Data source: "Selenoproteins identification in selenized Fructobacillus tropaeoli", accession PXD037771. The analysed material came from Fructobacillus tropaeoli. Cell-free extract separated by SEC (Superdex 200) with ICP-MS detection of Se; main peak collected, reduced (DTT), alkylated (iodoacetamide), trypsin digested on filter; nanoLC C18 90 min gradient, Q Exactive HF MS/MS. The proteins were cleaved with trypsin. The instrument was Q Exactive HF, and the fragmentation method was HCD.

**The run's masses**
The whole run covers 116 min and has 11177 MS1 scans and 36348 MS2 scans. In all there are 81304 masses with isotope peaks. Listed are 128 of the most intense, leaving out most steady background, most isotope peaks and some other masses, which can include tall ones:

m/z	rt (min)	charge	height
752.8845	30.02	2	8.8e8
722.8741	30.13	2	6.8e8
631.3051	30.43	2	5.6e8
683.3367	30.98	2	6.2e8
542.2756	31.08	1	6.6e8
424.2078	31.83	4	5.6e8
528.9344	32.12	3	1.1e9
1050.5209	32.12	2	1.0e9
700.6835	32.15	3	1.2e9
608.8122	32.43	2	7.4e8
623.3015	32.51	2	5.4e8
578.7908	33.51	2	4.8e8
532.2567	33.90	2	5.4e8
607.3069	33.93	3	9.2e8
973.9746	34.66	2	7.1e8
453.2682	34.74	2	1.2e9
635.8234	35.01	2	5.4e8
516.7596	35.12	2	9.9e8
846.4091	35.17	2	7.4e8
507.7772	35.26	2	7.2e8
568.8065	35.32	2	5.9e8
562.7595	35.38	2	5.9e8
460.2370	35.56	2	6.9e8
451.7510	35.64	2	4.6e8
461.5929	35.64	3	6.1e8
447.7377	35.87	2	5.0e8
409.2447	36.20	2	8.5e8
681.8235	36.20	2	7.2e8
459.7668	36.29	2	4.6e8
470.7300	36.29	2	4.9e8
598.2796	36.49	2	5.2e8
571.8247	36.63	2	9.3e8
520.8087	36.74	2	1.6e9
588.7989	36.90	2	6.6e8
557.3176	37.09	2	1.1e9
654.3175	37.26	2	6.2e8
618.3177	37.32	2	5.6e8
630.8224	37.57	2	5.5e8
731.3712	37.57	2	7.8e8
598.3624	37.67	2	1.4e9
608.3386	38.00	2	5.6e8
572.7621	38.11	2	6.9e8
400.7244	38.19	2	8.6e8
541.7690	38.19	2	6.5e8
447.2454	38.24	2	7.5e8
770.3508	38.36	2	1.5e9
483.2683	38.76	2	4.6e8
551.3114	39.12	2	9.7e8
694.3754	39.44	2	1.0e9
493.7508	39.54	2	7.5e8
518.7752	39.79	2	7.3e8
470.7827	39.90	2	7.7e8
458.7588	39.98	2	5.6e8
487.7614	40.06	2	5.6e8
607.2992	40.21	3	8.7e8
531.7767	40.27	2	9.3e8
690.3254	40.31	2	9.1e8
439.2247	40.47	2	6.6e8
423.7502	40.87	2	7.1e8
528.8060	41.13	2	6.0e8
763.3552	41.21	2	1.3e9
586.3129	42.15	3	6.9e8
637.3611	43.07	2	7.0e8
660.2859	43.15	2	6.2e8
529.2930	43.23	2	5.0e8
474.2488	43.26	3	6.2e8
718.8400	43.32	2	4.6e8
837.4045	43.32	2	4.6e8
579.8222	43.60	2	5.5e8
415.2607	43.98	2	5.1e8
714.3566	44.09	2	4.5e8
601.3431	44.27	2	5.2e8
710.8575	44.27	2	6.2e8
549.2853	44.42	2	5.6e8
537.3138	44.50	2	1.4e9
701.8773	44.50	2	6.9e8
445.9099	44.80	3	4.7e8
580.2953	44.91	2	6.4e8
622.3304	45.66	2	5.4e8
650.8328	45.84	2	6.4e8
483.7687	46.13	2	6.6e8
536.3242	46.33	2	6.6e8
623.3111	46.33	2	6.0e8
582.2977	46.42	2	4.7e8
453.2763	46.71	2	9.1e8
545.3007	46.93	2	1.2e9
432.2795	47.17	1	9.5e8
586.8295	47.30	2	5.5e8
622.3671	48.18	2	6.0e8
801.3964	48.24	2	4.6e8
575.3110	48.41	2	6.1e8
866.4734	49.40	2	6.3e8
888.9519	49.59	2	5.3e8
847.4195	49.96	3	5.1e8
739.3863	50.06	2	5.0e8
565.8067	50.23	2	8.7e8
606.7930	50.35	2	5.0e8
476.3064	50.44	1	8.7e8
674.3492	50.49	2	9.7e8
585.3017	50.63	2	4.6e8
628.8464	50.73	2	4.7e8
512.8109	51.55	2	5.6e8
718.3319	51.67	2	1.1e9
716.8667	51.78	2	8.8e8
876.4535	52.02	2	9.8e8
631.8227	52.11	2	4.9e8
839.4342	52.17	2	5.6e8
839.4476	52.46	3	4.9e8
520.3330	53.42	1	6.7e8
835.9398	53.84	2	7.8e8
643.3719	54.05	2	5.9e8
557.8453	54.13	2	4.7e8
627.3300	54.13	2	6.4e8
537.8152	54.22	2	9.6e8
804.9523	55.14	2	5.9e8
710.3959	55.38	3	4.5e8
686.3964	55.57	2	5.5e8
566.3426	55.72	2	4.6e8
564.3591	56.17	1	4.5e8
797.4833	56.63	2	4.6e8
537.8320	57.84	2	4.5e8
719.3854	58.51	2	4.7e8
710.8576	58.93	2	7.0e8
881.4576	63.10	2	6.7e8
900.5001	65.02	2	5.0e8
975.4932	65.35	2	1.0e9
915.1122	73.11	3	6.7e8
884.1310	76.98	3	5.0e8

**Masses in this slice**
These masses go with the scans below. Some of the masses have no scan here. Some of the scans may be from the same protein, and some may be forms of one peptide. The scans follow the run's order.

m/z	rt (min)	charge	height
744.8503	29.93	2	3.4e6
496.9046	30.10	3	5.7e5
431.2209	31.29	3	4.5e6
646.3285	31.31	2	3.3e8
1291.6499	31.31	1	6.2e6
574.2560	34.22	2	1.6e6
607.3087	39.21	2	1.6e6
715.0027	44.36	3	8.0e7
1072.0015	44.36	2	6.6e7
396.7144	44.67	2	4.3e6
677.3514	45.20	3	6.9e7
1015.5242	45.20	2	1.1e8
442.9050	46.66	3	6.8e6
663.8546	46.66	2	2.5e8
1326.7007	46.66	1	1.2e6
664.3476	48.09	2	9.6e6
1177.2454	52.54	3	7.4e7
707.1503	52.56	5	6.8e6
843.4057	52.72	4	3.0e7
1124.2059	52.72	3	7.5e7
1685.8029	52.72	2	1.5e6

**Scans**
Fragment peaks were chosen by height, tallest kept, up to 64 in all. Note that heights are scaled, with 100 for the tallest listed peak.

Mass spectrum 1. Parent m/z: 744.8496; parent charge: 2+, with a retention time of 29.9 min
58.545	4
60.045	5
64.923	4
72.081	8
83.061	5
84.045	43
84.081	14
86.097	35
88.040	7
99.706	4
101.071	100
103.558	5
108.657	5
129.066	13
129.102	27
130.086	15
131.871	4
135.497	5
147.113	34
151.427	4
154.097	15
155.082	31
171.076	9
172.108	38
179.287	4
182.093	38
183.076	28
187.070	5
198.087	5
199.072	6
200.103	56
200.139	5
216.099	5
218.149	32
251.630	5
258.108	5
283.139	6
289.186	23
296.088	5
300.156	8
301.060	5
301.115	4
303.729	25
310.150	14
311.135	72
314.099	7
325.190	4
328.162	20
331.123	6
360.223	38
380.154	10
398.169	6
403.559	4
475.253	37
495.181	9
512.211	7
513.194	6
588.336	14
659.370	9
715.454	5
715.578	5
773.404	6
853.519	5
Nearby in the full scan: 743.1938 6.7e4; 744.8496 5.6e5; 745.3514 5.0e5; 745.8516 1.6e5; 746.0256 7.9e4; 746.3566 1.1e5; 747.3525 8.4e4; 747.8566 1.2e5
Assignment: QAQSDADNAIDAAAK [99%]
Fragment annotation: 101.071 (a1); 311.135 (b3-NH3); 200.103 (b2); 84.045 (imm. Q-NH3); 360.223 (y4); 172.108 (a2); 182.093 (b2-H2O); 475.253 (y5); 86.097 (imm. L/I); 147.113 (y1); 218.149 (y2); 183.076 (b2-NH3); 129.102 (y1-H2O); 289.186 (y3); 328.162 (b3); 130.086 (y1-NH3); 84.081 (imm. K-NH3); 310.150 (b3-H2O); 588.336 (y6); 659.370 (y7); 300.156 (int AID); 88.040 (imm. D); 512.211 (b5-H2O); 398.169 (b4-NH3); 331.123 (int QSD); 773.404 (y8); 513.194 (b5-NH3); 187.070 (int DA); 200.139 (y2-H2O); 198.087 (int QS-H2O); 216.099 (int QS); 60.045 (imm. S); 258.108 (int DAA); 301.115 (int ADN)

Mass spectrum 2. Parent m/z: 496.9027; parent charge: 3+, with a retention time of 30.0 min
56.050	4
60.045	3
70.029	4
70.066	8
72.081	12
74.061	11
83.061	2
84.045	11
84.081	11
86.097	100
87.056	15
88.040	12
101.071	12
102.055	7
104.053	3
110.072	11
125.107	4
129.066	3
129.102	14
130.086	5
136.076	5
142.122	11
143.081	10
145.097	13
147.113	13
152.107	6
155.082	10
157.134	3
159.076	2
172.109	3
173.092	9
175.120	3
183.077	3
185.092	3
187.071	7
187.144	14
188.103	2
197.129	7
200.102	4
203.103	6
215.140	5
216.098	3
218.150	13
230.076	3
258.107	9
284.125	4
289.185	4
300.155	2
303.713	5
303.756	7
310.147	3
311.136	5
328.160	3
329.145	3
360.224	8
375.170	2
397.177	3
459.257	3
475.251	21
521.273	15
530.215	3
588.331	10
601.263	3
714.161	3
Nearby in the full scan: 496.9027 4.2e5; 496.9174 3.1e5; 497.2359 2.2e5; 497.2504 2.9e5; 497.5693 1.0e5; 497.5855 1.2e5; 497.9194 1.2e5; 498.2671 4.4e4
The same neutral mass as scan 1, at another charge and at about the same time. Recurring here: scan 1's b2, b3, y1, y2, y3, y4, y5 and y6.
Assignment: QAQSDADNAIDAAAK [99%]
Fragment annotation: 86.097 (imm. L/I); 475.251 (y5); 87.056 (imm. N); 129.102 (y1-H2O); 147.113 (y1); 145.097 (y3(2+)); 218.150 (y2); 88.040 (imm. D); 101.071 (a1); 84.045 (imm. Q-NH3); 74.061 (y1(2+)); 84.081 (imm. K-NH3); 588.331 (y6); 143.081 (int AA); 258.107 (int DAA); 360.224 (y4); 187.071 (int DA); 130.086 (y1-NH3); 311.136 (b3-NH3); 289.185 (y3); 200.102 (b2); 328.160 (b3); 183.077 (b2-NH3); 530.215 (b5); 60.045 (imm. S); 329.145 (int DAAA); 172.109 (a2); 397.177 (b4-H2O); 601.263 (b6); 310.147 (b3-H2O); 230.076 (int DN); 216.098 (int QS); 300.155 (int AID); 159.076 (int DA-CO); 188.103 (int QS-CO)

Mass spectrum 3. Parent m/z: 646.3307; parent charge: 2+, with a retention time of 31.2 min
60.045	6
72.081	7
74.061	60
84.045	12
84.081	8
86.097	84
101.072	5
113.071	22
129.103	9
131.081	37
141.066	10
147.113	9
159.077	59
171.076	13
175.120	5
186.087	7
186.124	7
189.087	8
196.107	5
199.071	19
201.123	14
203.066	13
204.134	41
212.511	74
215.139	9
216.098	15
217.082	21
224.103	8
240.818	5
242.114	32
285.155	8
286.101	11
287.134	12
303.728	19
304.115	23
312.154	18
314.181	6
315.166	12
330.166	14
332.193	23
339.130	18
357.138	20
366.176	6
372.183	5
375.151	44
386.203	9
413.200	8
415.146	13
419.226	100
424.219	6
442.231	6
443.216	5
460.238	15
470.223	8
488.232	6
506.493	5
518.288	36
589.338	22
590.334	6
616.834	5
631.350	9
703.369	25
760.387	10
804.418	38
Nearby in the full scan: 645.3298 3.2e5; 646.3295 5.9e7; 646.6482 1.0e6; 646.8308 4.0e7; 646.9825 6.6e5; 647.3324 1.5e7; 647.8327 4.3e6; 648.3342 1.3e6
Assignment: ASTDITNAVSQGK [99%]
Fragment annotation: 419.226 (y4); 86.097 (imm. L/I); 74.061 (imm. T); 159.077 (b2); 375.151 (b4); 204.134 (y2); 804.418 (y8); 131.081 (a2); 518.288 (y5); 242.114 (b3-H2O); 703.369 (y7); 304.115 (int STD); 332.193 (y3); 217.082 (int TD); 357.138 (b4-H2O); 199.071 (int TD-H2O); 312.154 (int TDI-H2O); 460.238 (a5); 216.098 (int TN); 330.166 (int TDI); 171.076 (int ST-H2O); 287.134 (int TNA); 315.166 (y3-NH3); 84.045 (imm. Q-NH3); 286.101 (int STD-H2O); 141.066 (b2-H2O); 129.103 (y1-H2O); 215.139 (int IT); 147.113 (y1); 386.203 (int TNAV); 189.087 (int ST); 470.223 (b5-H2O); 285.155 (int NAV); 84.081 (imm. K-NH3); 186.124 (y2-H2O); 72.081 (imm. V); 186.087 (int NA); 60.045 (imm. S); 488.232 (b5); 314.181 (y3-H2O); 101.072 (imm. Q)

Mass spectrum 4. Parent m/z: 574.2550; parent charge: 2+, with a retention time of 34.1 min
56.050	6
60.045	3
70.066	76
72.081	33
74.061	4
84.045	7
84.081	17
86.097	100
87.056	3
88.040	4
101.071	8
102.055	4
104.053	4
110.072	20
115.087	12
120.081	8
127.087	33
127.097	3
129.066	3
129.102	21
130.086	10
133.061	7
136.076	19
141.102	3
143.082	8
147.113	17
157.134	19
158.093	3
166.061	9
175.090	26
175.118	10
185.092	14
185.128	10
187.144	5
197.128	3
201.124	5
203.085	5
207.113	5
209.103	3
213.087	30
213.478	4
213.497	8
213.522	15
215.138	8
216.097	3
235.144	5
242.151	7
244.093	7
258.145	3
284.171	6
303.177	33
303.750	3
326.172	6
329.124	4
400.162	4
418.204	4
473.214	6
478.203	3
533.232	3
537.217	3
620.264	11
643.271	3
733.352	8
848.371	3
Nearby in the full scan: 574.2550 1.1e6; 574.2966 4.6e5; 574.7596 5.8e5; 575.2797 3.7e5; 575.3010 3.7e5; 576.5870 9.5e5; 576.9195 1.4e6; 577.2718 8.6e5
Assignment: AMPDLSDDQR [99%]
Fragment annotation: 86.097 (imm. L/I); 70.066 (imm. P); 303.177 (y2); 175.090 (a2); 620.264 (y5); 175.118 (y1); 733.352 (y6); 101.071 (imm. Q); 84.045 (imm. Q-NH3); 326.172 (int PDL); 473.214 (y8(2+)); 203.085 (b2); 418.204 (y3); 88.040 (imm. D); 104.053 (imm. M); 848.371 (y7); 60.045 (imm. S); 533.232 (y4); 158.093 (y1-NH3)

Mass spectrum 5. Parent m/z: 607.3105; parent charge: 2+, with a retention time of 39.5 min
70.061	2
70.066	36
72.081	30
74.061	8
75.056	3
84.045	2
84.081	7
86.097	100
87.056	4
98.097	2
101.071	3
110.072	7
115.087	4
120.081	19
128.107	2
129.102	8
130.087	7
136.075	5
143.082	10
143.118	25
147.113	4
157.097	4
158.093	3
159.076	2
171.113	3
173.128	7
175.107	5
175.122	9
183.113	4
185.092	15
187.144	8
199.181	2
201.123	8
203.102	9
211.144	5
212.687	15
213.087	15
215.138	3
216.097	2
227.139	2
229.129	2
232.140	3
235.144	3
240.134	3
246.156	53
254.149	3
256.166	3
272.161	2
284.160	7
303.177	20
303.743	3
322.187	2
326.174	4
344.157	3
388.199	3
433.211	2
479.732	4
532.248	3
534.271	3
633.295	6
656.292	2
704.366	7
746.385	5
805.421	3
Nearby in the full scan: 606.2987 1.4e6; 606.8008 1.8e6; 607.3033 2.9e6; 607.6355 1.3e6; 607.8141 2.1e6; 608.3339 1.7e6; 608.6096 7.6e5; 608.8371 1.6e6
Assignment: AALPDLTNDQR [75%]
Fragment annotation: 86.097 (imm. L/I); 70.066 (imm. P); 303.177 (y2); 143.082 (b2); 175.122 (y1); 74.061 (imm. T); 633.295 (y5); 746.385 (y6); 326.174 (int LPD); 479.732 (y8(2+)); 115.087 (a2); 87.056 (imm. N); 532.248 (y4); 101.071 (imm. Q); 158.093 (y1-NH3); 256.166 (b3); 656.292 (int PDLTND); 84.045 (imm. Q-NH3)

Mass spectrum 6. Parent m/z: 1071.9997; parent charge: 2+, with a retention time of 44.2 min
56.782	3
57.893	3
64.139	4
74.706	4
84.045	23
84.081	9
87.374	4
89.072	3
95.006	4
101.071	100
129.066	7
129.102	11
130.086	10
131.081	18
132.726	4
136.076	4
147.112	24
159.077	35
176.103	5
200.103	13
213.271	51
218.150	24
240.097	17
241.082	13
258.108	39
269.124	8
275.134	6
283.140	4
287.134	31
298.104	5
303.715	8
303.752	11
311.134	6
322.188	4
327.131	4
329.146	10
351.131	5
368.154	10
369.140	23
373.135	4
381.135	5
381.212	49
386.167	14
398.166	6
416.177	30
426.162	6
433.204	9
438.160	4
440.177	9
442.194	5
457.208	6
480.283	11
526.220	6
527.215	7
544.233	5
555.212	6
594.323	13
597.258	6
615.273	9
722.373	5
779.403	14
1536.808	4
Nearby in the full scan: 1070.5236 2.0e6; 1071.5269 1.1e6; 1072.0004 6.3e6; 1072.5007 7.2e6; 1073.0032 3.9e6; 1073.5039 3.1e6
Assignment: SAQEQADADLATYGQNVYAK [99%]
Fragment annotation: 101.071 (imm. Q); 381.212 (y3); 258.108 (int ADA); 159.077 (b2); 287.134 (b3); 416.177 (b4); 218.150 (y2); 147.112 (y1); 84.045 (imm. E-H2O); 131.081 (a2); 386.167 (int QEQ); 779.403 (y7); 594.323 (y5); 480.283 (y4); 129.102 (y1-H2O); 329.146 (int AQE); 368.154 (int QEQ-H2O); 130.086 (y1-NH3); 84.081 (imm. K-NH3); 615.273 (b6); 269.124 (b3-H2O); 526.220 (b5-H2O); 597.258 (b6-H2O); 311.134 (int AQE-H2O); 398.166 (b4-H2O); 544.233 (b5); 136.076 (imm. Y); 373.135 (int ADAD)

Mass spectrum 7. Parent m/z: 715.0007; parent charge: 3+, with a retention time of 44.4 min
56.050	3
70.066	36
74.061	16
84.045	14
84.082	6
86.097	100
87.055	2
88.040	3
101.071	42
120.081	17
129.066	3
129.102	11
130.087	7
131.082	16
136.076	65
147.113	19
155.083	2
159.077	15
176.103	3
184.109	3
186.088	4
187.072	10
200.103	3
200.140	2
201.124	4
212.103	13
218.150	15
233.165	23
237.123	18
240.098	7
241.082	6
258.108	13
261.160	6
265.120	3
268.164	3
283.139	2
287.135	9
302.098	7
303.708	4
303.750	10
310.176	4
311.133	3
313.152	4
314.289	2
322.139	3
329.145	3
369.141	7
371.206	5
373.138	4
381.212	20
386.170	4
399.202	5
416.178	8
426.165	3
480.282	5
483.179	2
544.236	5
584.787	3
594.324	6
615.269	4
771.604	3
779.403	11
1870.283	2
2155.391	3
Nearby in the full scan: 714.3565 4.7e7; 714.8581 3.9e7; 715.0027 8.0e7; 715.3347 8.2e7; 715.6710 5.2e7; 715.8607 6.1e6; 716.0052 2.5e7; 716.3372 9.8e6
Same neutral mass as scan 6, in a different charge state and at about the same time. Shared peaks include scan 6's b5, b6, y1, y2, y3, y4, y5 and y7.
Assignment: SAQEQADADLATYGQNVYAK [99%]
Fragment annotation: 86.097 (imm. L/I); 136.076 (imm. Y); 101.071 (imm. Q); 381.212 (y3); 147.113 (y1); 237.123 (int TY-CO); 131.082 (a2); 74.061 (y1(2+)); 159.077 (b2); 218.150 (y2); 84.045 (imm. E-H2O); 258.108 (int QE); 779.403 (y7); 129.102 (y1-H2O); 187.072 (int AD); 287.135 (b3); 416.178 (b4); 302.098 (int DAD); 130.087 (y1-NH3); 240.098 (int QE-H2O); 594.324 (y5); 84.082 (imm. K-NH3); 480.282 (y4); 544.236 (b5); 399.202 (int GQNV); 386.170 (int QEQ); 373.138 (int ADAD); 201.124 (y2-NH3); 615.269 (b6); 186.088 (int GQ); 200.103 (int AQ); 311.133 (int AQE-H2O); 329.145 (int AQE); 265.120 (int TY); 88.040 (imm. D); 322.139 (int TYG); 200.140 (y2-H2O); 87.055 (imm. N)

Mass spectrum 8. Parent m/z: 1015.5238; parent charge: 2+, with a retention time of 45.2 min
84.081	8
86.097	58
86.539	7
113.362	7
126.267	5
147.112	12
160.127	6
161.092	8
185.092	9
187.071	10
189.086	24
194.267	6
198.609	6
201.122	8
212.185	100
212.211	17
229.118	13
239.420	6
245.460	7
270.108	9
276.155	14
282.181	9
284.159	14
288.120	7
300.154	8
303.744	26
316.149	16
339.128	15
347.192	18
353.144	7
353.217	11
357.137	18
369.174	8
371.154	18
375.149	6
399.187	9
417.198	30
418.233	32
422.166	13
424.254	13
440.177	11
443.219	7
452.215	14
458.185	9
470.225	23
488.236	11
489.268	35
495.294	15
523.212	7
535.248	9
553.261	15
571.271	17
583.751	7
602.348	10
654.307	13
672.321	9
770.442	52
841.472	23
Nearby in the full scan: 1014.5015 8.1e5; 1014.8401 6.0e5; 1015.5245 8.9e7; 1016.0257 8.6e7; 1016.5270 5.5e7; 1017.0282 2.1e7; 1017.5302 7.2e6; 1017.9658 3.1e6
Assignment: TSIDATTSQANVAPALAAAEK [99%]
Fragment annotation: 86.097 (imm. L/I); 770.442 (y8); 489.268 (y5); 418.233 (y4); 417.198 (b4); 189.086 (b2); 470.225 (b5-H2O); 841.472 (y9); 347.192 (y3); 571.271 (b6-H2O); 316.149 (int SID); 495.294 (int PALAAA); 276.155 (y2); 284.159 (b3-H2O); 424.254 (int PALAA); 229.118 (int ID); 147.112 (y1); 353.217 (int APAL); 488.236 (b5); 602.348 (y6); 187.071 (int DA); 282.181 (int PAL); 270.108 (int DAT-H2O); 672.321 (b7-H2O); 399.187 (b4-H2O); 84.081 (imm. K-NH3); 161.092 (a2); 201.122 (int SI); 300.154 (int IDA); 288.120 (int DAT)

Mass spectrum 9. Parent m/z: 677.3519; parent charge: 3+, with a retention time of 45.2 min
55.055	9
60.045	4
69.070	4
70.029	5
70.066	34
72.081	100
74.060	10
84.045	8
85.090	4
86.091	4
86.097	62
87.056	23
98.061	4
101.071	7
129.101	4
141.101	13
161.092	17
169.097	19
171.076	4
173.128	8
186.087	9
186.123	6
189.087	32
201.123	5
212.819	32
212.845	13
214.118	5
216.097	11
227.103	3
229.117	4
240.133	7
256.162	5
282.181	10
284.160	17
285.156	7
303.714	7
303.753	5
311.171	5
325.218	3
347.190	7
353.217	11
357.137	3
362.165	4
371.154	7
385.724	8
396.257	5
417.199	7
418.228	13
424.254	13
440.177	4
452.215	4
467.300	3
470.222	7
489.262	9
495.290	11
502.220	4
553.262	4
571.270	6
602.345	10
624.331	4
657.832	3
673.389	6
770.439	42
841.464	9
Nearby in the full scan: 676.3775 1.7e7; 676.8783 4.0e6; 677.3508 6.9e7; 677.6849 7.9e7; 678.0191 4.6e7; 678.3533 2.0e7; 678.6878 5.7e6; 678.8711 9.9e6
The same neutral mass as scan 8, at another charge and at about the same time. The peaks in common include scan 8's b2, b4, y3, y4, y5, y6, y8 and y9.
Assignment: TSIDATTSQANVAPALAAAEK [99%]
Fragment annotation: 72.081 (imm. V); 86.097 (imm. L/I); 770.439 (y8); 70.066 (imm. P); 189.087 (b2); 87.056 (imm. N); 169.097 (int AP); 284.160 (b3-H2O); 161.092 (a2); 141.101 (int AP-CO); 418.228 (y4); 424.254 (int PALAA); 495.290 (int PALAAA); 353.217 (int APAL); 216.097 (int SQ); 602.345 (y6); 282.181 (int PAL); 74.060 (y1(2+)); 186.087 (int AN); 489.262 (y5); 841.464 (y9); 173.128 (int SI-CO); 84.045 (imm. E-H2O); 385.724 (y8(2+)); 101.071 (imm. Q); 285.156 (int ANV); 240.133 (int APA); 470.222 (b5-H2O); 347.190 (y3); 417.199 (b4); 673.389 (y7); 186.123 (int NV-CO); 571.270 (b6-H2O); 214.118 (int NV); 201.123 (int SI); 60.045 (imm. S); 171.076 (b2-H2O); 129.101 (y1-H2O); 229.117 (int ID)

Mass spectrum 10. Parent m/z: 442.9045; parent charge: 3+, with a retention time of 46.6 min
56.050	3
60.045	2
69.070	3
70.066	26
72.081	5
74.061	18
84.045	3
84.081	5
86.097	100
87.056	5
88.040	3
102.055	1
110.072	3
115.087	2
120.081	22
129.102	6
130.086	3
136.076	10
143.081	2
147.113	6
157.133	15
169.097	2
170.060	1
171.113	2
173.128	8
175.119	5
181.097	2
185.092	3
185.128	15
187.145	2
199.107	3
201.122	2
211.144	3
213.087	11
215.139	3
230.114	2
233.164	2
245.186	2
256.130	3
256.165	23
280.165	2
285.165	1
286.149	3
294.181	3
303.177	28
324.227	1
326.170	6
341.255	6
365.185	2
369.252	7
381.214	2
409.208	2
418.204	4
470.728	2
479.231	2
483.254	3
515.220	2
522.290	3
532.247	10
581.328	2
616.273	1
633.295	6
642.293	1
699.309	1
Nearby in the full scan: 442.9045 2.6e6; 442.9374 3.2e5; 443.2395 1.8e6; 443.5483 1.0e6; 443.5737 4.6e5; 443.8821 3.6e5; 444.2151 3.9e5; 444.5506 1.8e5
Assignment: IAALPDLTNDQR [99%]
Fragment annotation: 86.097 (imm. L/I); 303.177 (y2); 70.066 (imm. P); 256.165 (b3); 74.061 (imm. T); 157.133 (a2); 185.128 (b2); 213.087 (int PD); 532.247 (y4); 369.252 (b4); 633.295 (y5); 326.170 (int LPD); 341.255 (a4); 175.119 (y1); 87.056 (imm. N); 418.204 (y3); 185.092 (int PD-CO); 286.149 (y2-NH3); 84.045 (imm. Q-NH3); 88.040 (imm. D); 211.144 (int LP); 215.139 (int LT); 581.328 (b6); 115.087 (int AA-CO); 515.220 (y4-NH3); 470.728 (y8-H2O(2+)); 187.145 (int LT-CO); 143.081 (int AA); 285.165 (y2-H2O); 616.273 (y5-NH3)

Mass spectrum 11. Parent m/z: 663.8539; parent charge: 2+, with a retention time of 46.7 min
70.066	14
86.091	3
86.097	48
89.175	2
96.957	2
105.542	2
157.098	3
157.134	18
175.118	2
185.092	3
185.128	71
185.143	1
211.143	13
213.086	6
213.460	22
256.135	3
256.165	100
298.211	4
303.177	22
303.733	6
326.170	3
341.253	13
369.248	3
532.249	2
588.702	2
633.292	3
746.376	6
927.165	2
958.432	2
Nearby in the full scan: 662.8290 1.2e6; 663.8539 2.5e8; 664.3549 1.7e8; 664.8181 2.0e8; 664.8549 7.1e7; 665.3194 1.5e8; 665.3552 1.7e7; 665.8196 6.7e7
Same neutral mass as scan 10, at another charge and at about the same time. Shared peaks include scan 10's b2, b3, b4, y1, y2, y4 and y5.
Assignment: IAALPDLTNDQR [99%]
Fragment annotation: 256.165 (b3); 185.128 (b2); 86.097 (imm. L/I); 303.177 (y2); 157.134 (a2); 70.066 (imm. P); 211.143 (int LP); 341.253 (a4); 746.376 (y6); 213.086 (int PD); 633.292 (y5); 369.248 (b4); 185.092 (int PD-CO); 326.170 (int LPD); 532.249 (y4); 175.118 (y1)

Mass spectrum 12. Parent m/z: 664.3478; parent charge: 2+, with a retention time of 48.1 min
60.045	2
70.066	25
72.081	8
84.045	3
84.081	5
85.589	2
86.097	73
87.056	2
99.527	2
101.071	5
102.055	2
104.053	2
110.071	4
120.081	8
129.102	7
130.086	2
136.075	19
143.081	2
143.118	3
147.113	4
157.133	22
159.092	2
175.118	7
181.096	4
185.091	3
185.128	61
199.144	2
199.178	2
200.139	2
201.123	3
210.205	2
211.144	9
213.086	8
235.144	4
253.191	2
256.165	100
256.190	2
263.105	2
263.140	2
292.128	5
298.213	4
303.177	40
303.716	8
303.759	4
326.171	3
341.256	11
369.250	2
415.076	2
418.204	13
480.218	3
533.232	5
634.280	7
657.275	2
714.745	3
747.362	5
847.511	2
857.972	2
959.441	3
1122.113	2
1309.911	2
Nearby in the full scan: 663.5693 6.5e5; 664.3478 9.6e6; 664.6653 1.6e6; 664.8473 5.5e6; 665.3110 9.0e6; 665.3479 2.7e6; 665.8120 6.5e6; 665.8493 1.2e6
Relative to scan 11, this peptide measures about 0.99 Da heavier. Recurring here: that scan's b2, b3, b4, y1 and y2. Moved by the same mass: that scan's y4 to 533.232, y5 to 634.280, y6 to 747.362.
Assignment: IAALPDLTN(deam)DQR [99%]
Fragment annotation: 256.165 (b3); 86.097 (imm. L/I); 185.128 (b2); 303.177 (y2); 70.066 (imm. P); 157.133 (a2); 418.204 (y3); 341.256 (a4); 211.144 (int LP); 213.086 (int PD); 634.280 (y5); 175.118 (y1); 747.362 (y6); 101.071 (imm. Q); 533.232 (y4); 959.441 (y8); 185.091 (int PD-CO); 326.171 (int LPD); 84.045 (imm. Q-NH3); 657.275 (int PDLTN(deam)D); 369.250 (b4); 143.081 (int AA)

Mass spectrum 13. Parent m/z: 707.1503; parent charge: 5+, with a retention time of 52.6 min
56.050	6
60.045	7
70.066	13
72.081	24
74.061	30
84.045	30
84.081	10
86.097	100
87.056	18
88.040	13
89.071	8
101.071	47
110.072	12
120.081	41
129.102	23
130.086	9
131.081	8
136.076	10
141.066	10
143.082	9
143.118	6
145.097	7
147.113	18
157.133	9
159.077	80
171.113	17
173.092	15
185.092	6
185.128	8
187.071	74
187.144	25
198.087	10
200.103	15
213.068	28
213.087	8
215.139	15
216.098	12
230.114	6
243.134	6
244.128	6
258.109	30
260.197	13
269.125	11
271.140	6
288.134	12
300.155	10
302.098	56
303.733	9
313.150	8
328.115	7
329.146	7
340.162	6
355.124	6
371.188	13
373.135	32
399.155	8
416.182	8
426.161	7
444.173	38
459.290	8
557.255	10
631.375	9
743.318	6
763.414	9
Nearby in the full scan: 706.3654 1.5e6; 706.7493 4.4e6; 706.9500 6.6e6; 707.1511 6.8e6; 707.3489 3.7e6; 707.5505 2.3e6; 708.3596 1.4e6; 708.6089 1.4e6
Assignment: DADAALDAATNNQGFTAAQSAGTTAITNHVTAAQLK isolated at M+2 [85%]
Fragment annotation: 86.097 (imm. L/I); 159.077 (a2); 187.071 (b2); 302.098 (b3); 101.071 (imm. Q); 120.081 (imm. F); 444.173 (b5); 373.135 (b4); 74.061 (y1(2+)); 84.045 (imm. Q-NH3); 258.109 (int ADA); 187.144 (int IT-CO); 72.081 (imm. V); 129.102 (y1-H2O); 147.113 (y1); 87.056 (imm. N); 200.103 (int AQ); 215.139 (int IT); 173.092 (int AT); 88.040 (a1); 260.197 (y2); 110.072 (imm. H); 216.098 (int TN); 84.081 (imm. K-NH3); 198.087 (int TN-H2O); 557.255 (b6); 300.155 (int ALD); 763.414 (y15(2+)); 143.082 (int AA); 631.375 (y6); 157.133 (int AL-CO); 130.086 (y1-NH3); 459.290 (y4); 185.128 (int AL); 145.097 (int AT-CO); 60.045 (imm. S); 329.146 (int ADAA); 426.161 (b5-H2O); 271.140 (int AAQ); 230.114 (int AGT); 244.128 (int AAT); 355.124 (b4-H2O); 743.318 (b8)

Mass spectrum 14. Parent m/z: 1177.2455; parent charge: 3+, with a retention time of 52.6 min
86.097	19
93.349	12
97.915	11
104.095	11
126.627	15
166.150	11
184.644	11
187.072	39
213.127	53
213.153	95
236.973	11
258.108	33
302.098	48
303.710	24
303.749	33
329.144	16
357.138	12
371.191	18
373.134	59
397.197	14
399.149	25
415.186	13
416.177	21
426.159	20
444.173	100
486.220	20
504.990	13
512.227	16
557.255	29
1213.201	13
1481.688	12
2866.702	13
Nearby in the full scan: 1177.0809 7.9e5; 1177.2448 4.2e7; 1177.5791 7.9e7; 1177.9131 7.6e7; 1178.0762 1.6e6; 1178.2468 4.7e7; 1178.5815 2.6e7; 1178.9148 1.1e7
Assignment: DADAALDAATNNQGFTAAQSAGTTAITNHVTAAQLK [60%]
Fragment annotation: 444.173 (b5); 373.134 (b4); 302.098 (b3); 187.072 (b2); 258.108 (int ADA); 557.255 (b6); 416.177 (a5); 426.159 (b5-H2O); 86.097 (imm. L/I); 371.191 (int DAAL); 329.144 (int ADAA)

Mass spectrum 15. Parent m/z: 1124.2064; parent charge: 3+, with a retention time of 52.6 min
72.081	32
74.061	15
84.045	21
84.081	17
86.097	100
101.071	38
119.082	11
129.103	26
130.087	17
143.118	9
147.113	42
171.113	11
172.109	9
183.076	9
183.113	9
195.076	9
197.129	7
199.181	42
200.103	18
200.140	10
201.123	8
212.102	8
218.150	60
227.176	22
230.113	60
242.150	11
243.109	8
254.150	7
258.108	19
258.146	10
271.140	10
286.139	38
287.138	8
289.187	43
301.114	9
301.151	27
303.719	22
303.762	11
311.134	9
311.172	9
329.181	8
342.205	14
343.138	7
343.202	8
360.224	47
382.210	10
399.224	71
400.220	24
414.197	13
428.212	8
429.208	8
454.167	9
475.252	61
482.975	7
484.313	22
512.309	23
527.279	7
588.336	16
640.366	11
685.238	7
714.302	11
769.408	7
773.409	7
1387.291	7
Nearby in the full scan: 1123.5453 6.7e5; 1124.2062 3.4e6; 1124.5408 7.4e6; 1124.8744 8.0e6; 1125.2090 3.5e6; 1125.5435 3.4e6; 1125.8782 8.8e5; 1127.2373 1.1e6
Relative to scan 2, this peptide measures about 1881.91 Da heavier. Recurring here: scan 2's y1, y1(2+), y2, y3, y4, y5 and y6.
Assignment: IIDGIQETAENNNQAAVTQAQSDADNAIDAAAK [90%]
Fragment annotation: 86.097 (imm. L/I); 399.224 (b4); 475.252 (y5); 218.150 (y2); 230.113 (int TQ); 360.224 (y4); 289.187 (y3); 147.113 (y1); 199.181 (a2); 101.071 (imm. Q); 286.139 (int IDG); 72.081 (imm. V); 301.151 (int TQA); 129.103 (y1-H2O); 400.220 (int AVTQ); 512.309 (b5); 484.313 (a5); 227.176 (b2); 84.045 (imm. E-H2O); 258.108 (int QE); 200.103 (int QA); 130.087 (y1-NH3); 84.081 (imm. K-NH3); 588.336 (y6); 74.061 (y1(2+)); 342.205 (b3); 414.197 (int DGIQ); 640.366 (b6); 242.150 (int IQ); 171.113 (int GI); 200.140 (y2-H2O); 271.140 (int QAA); 311.172 (int VTQ-H2O); 143.118 (int GI-CO); 172.109 (int QA-CO); 301.114 (int ADN); 201.123 (y2-NH3); 243.109 (int NQ); 329.181 (int VTQ); 428.212 (int GIQE); 212.102 (int TQ-H2O); 343.202 (y4-NH3); 429.208 (int TQAQ); 343.138 (int NNN); 773.409 (y8); 769.408 (b7)

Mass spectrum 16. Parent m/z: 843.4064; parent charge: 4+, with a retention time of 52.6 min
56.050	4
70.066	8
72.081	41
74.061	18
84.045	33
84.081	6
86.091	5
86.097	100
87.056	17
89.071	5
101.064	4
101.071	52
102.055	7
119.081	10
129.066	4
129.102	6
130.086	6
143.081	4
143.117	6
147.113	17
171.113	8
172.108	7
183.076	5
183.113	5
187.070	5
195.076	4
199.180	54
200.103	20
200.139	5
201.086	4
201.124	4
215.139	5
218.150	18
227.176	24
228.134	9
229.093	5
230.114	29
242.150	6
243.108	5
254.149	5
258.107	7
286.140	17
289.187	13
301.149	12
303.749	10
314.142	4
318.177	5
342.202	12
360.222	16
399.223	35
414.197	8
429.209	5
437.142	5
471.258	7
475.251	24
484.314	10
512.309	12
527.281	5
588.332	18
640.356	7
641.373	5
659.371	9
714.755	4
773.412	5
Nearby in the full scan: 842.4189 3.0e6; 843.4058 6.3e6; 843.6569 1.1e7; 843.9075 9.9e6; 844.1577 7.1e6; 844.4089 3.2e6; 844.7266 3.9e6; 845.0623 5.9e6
Same neutral mass as scan 15, at another charge and at about the same time. Recurring here: scan 15's y1, y1(2+), y2, y3, y4, y5, y6 and y8.
Assignment: IIDGIQETAENNNQAAVTQAQSDADNAIDAAAK [90%]
Fragment annotation: 86.097 (imm. L/I); 199.180 (a2); 101.071 (imm. Q); 72.081 (imm. V); 399.223 (b4); 84.045 (imm. E-H2O); 230.114 (int TQ); 475.251 (y5); 227.176 (b2); 200.103 (int QA); 74.061 (y1(2+)); 588.332 (y6); 218.150 (y2); 286.140 (int IDG); 87.056 (imm. N); 147.113 (y1); 360.222 (y4); 289.187 (y3); 301.149 (int TQA); 512.309 (b5); 342.202 (b3); 484.314 (a5); 659.371 (y7); 171.113 (int GI); 414.197 (int DGIQ); 102.055 (imm. E); 172.108 (int QA-CO); 258.107 (int QE); 129.102 (y1-H2O); 143.117 (int GI-CO); 130.086 (y1-NH3); 242.150 (int IQ); 84.081 (imm. K-NH3); 187.070 (int DA); 183.076 (int AE-H2O); 229.093 (int NN); 200.139 (y2-H2O); 429.209 (int TQAQ); 773.412 (y8); 243.108 (int NQ); 201.124 (y2-NH3); 101.064 (y2-NH3(2+)); 143.081 (int AA); 201.086 (int AE)

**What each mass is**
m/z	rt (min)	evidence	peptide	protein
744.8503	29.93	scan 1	QAQSDADNAIDAAAK	Exopolysaccharide export protein/domain GumC/Wzc1 (GumC) (A0ABN9YNG7)
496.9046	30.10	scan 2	QAQSDADNAIDAAAK	Exopolysaccharide export protein/domain GumC/Wzc1 (GumC) (A0ABN9YNG7)
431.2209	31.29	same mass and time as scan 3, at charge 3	ASTDITNAVSQGK	Exopolysaccharide export protein/domain GumC/Wzc1 (GumC) (A0ABN9YNG7)
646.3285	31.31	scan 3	ASTDITNAVSQGK	Exopolysaccharide export protein/domain GumC/Wzc1 (GumC) (A0ABN9YNG7)
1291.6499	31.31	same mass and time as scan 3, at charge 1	ASTDITNAVSQGK	Exopolysaccharide export protein/domain GumC/Wzc1 (GumC) (A0ABN9YNG7)
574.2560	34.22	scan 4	AMPDLSDDQR	Exopolysaccharide export protein/domain GumC/Wzc1 (GumC) (A0ABN9YNG7)
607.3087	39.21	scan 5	AALPDLTNDQR (uncertain)	Exopolysaccharide export protein/domain GumC/Wzc1 (GumC) (A0ABN9YNG7), if the peptide is right
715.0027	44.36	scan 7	SAQEQADADLATYGQNVYAK	Exopolysaccharide export protein/domain GumC/Wzc1 (GumC) (A0ABN9YNG7)
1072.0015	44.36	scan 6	SAQEQADADLATYGQNVYAK	Exopolysaccharide export protein/domain GumC/Wzc1 (GumC) (A0ABN9YNG7)
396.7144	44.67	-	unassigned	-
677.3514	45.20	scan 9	TSIDATTSQANVAPALAAAEK	Exopolysaccharide export protein/domain GumC/Wzc1 (GumC) (A0ABN9YNG7)
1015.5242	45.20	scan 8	TSIDATTSQANVAPALAAAEK	Exopolysaccharide export protein/domain GumC/Wzc1 (GumC) (A0ABN9YNG7)
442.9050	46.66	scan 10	IAALPDLTNDQR	Exopolysaccharide export protein/domain GumC/Wzc1 (GumC) (A0ABN9YNG7)
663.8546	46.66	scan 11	IAALPDLTNDQR	Exopolysaccharide export protein/domain GumC/Wzc1 (GumC) (A0ABN9YNG7)
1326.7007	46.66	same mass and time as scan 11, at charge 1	IAALPDLTNDQR	Exopolysaccharide export protein/domain GumC/Wzc1 (GumC) (A0ABN9YNG7)
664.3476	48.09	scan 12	IAALPDLTN(deam)DQR	Exopolysaccharide export protein/domain GumC/Wzc1 (GumC) (A0ABN9YNG7)
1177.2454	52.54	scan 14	DADAALDAATNNQGFTAAQSAGTTAITNHVTAAQLK (uncertain)	Exopolysaccharide export protein/domain GumC/Wzc1 (GumC) (A0ABN9YNG7), if the peptide is right
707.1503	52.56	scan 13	DADAALDAATNNQGFTAAQSAGTTAITNHVTAAQLK isolated at M+2	Exopolysaccharide export protein/domain GumC/Wzc1 (GumC) (A0ABN9YNG7)
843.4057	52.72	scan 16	IIDGIQETAENNNQAAVTQAQSDADNAIDAAAK	Exopolysaccharide export protein/domain GumC/Wzc1 (GumC) (A0ABN9YNG7)
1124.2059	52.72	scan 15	IIDGIQETAENNNQAAVTQAQSDADNAIDAAAK	Exopolysaccharide export protein/domain GumC/Wzc1 (GumC) (A0ABN9YNG7)
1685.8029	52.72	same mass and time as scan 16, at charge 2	IIDGIQETAENNNQAAVTQAQSDADNAIDAAAK	Exopolysaccharide export protein/domain GumC/Wzc1 (GumC) (A0ABN9YNG7)

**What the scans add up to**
- Scans 1, 2, 3, 4, 6, 7, 8, 9, 10, 11, 12, 13, 15 and 16: 8 peptides of Exopolysaccharide export protein/domain GumC/Wzc1 (GumC) (R53137_KAKDMLNK_00104, A0ABN9YNG7). These scans cover residues 2145-2212, 2215-2281 and 2367-2376 of its 5165 residues. Scans 5 and 14 may belong here too.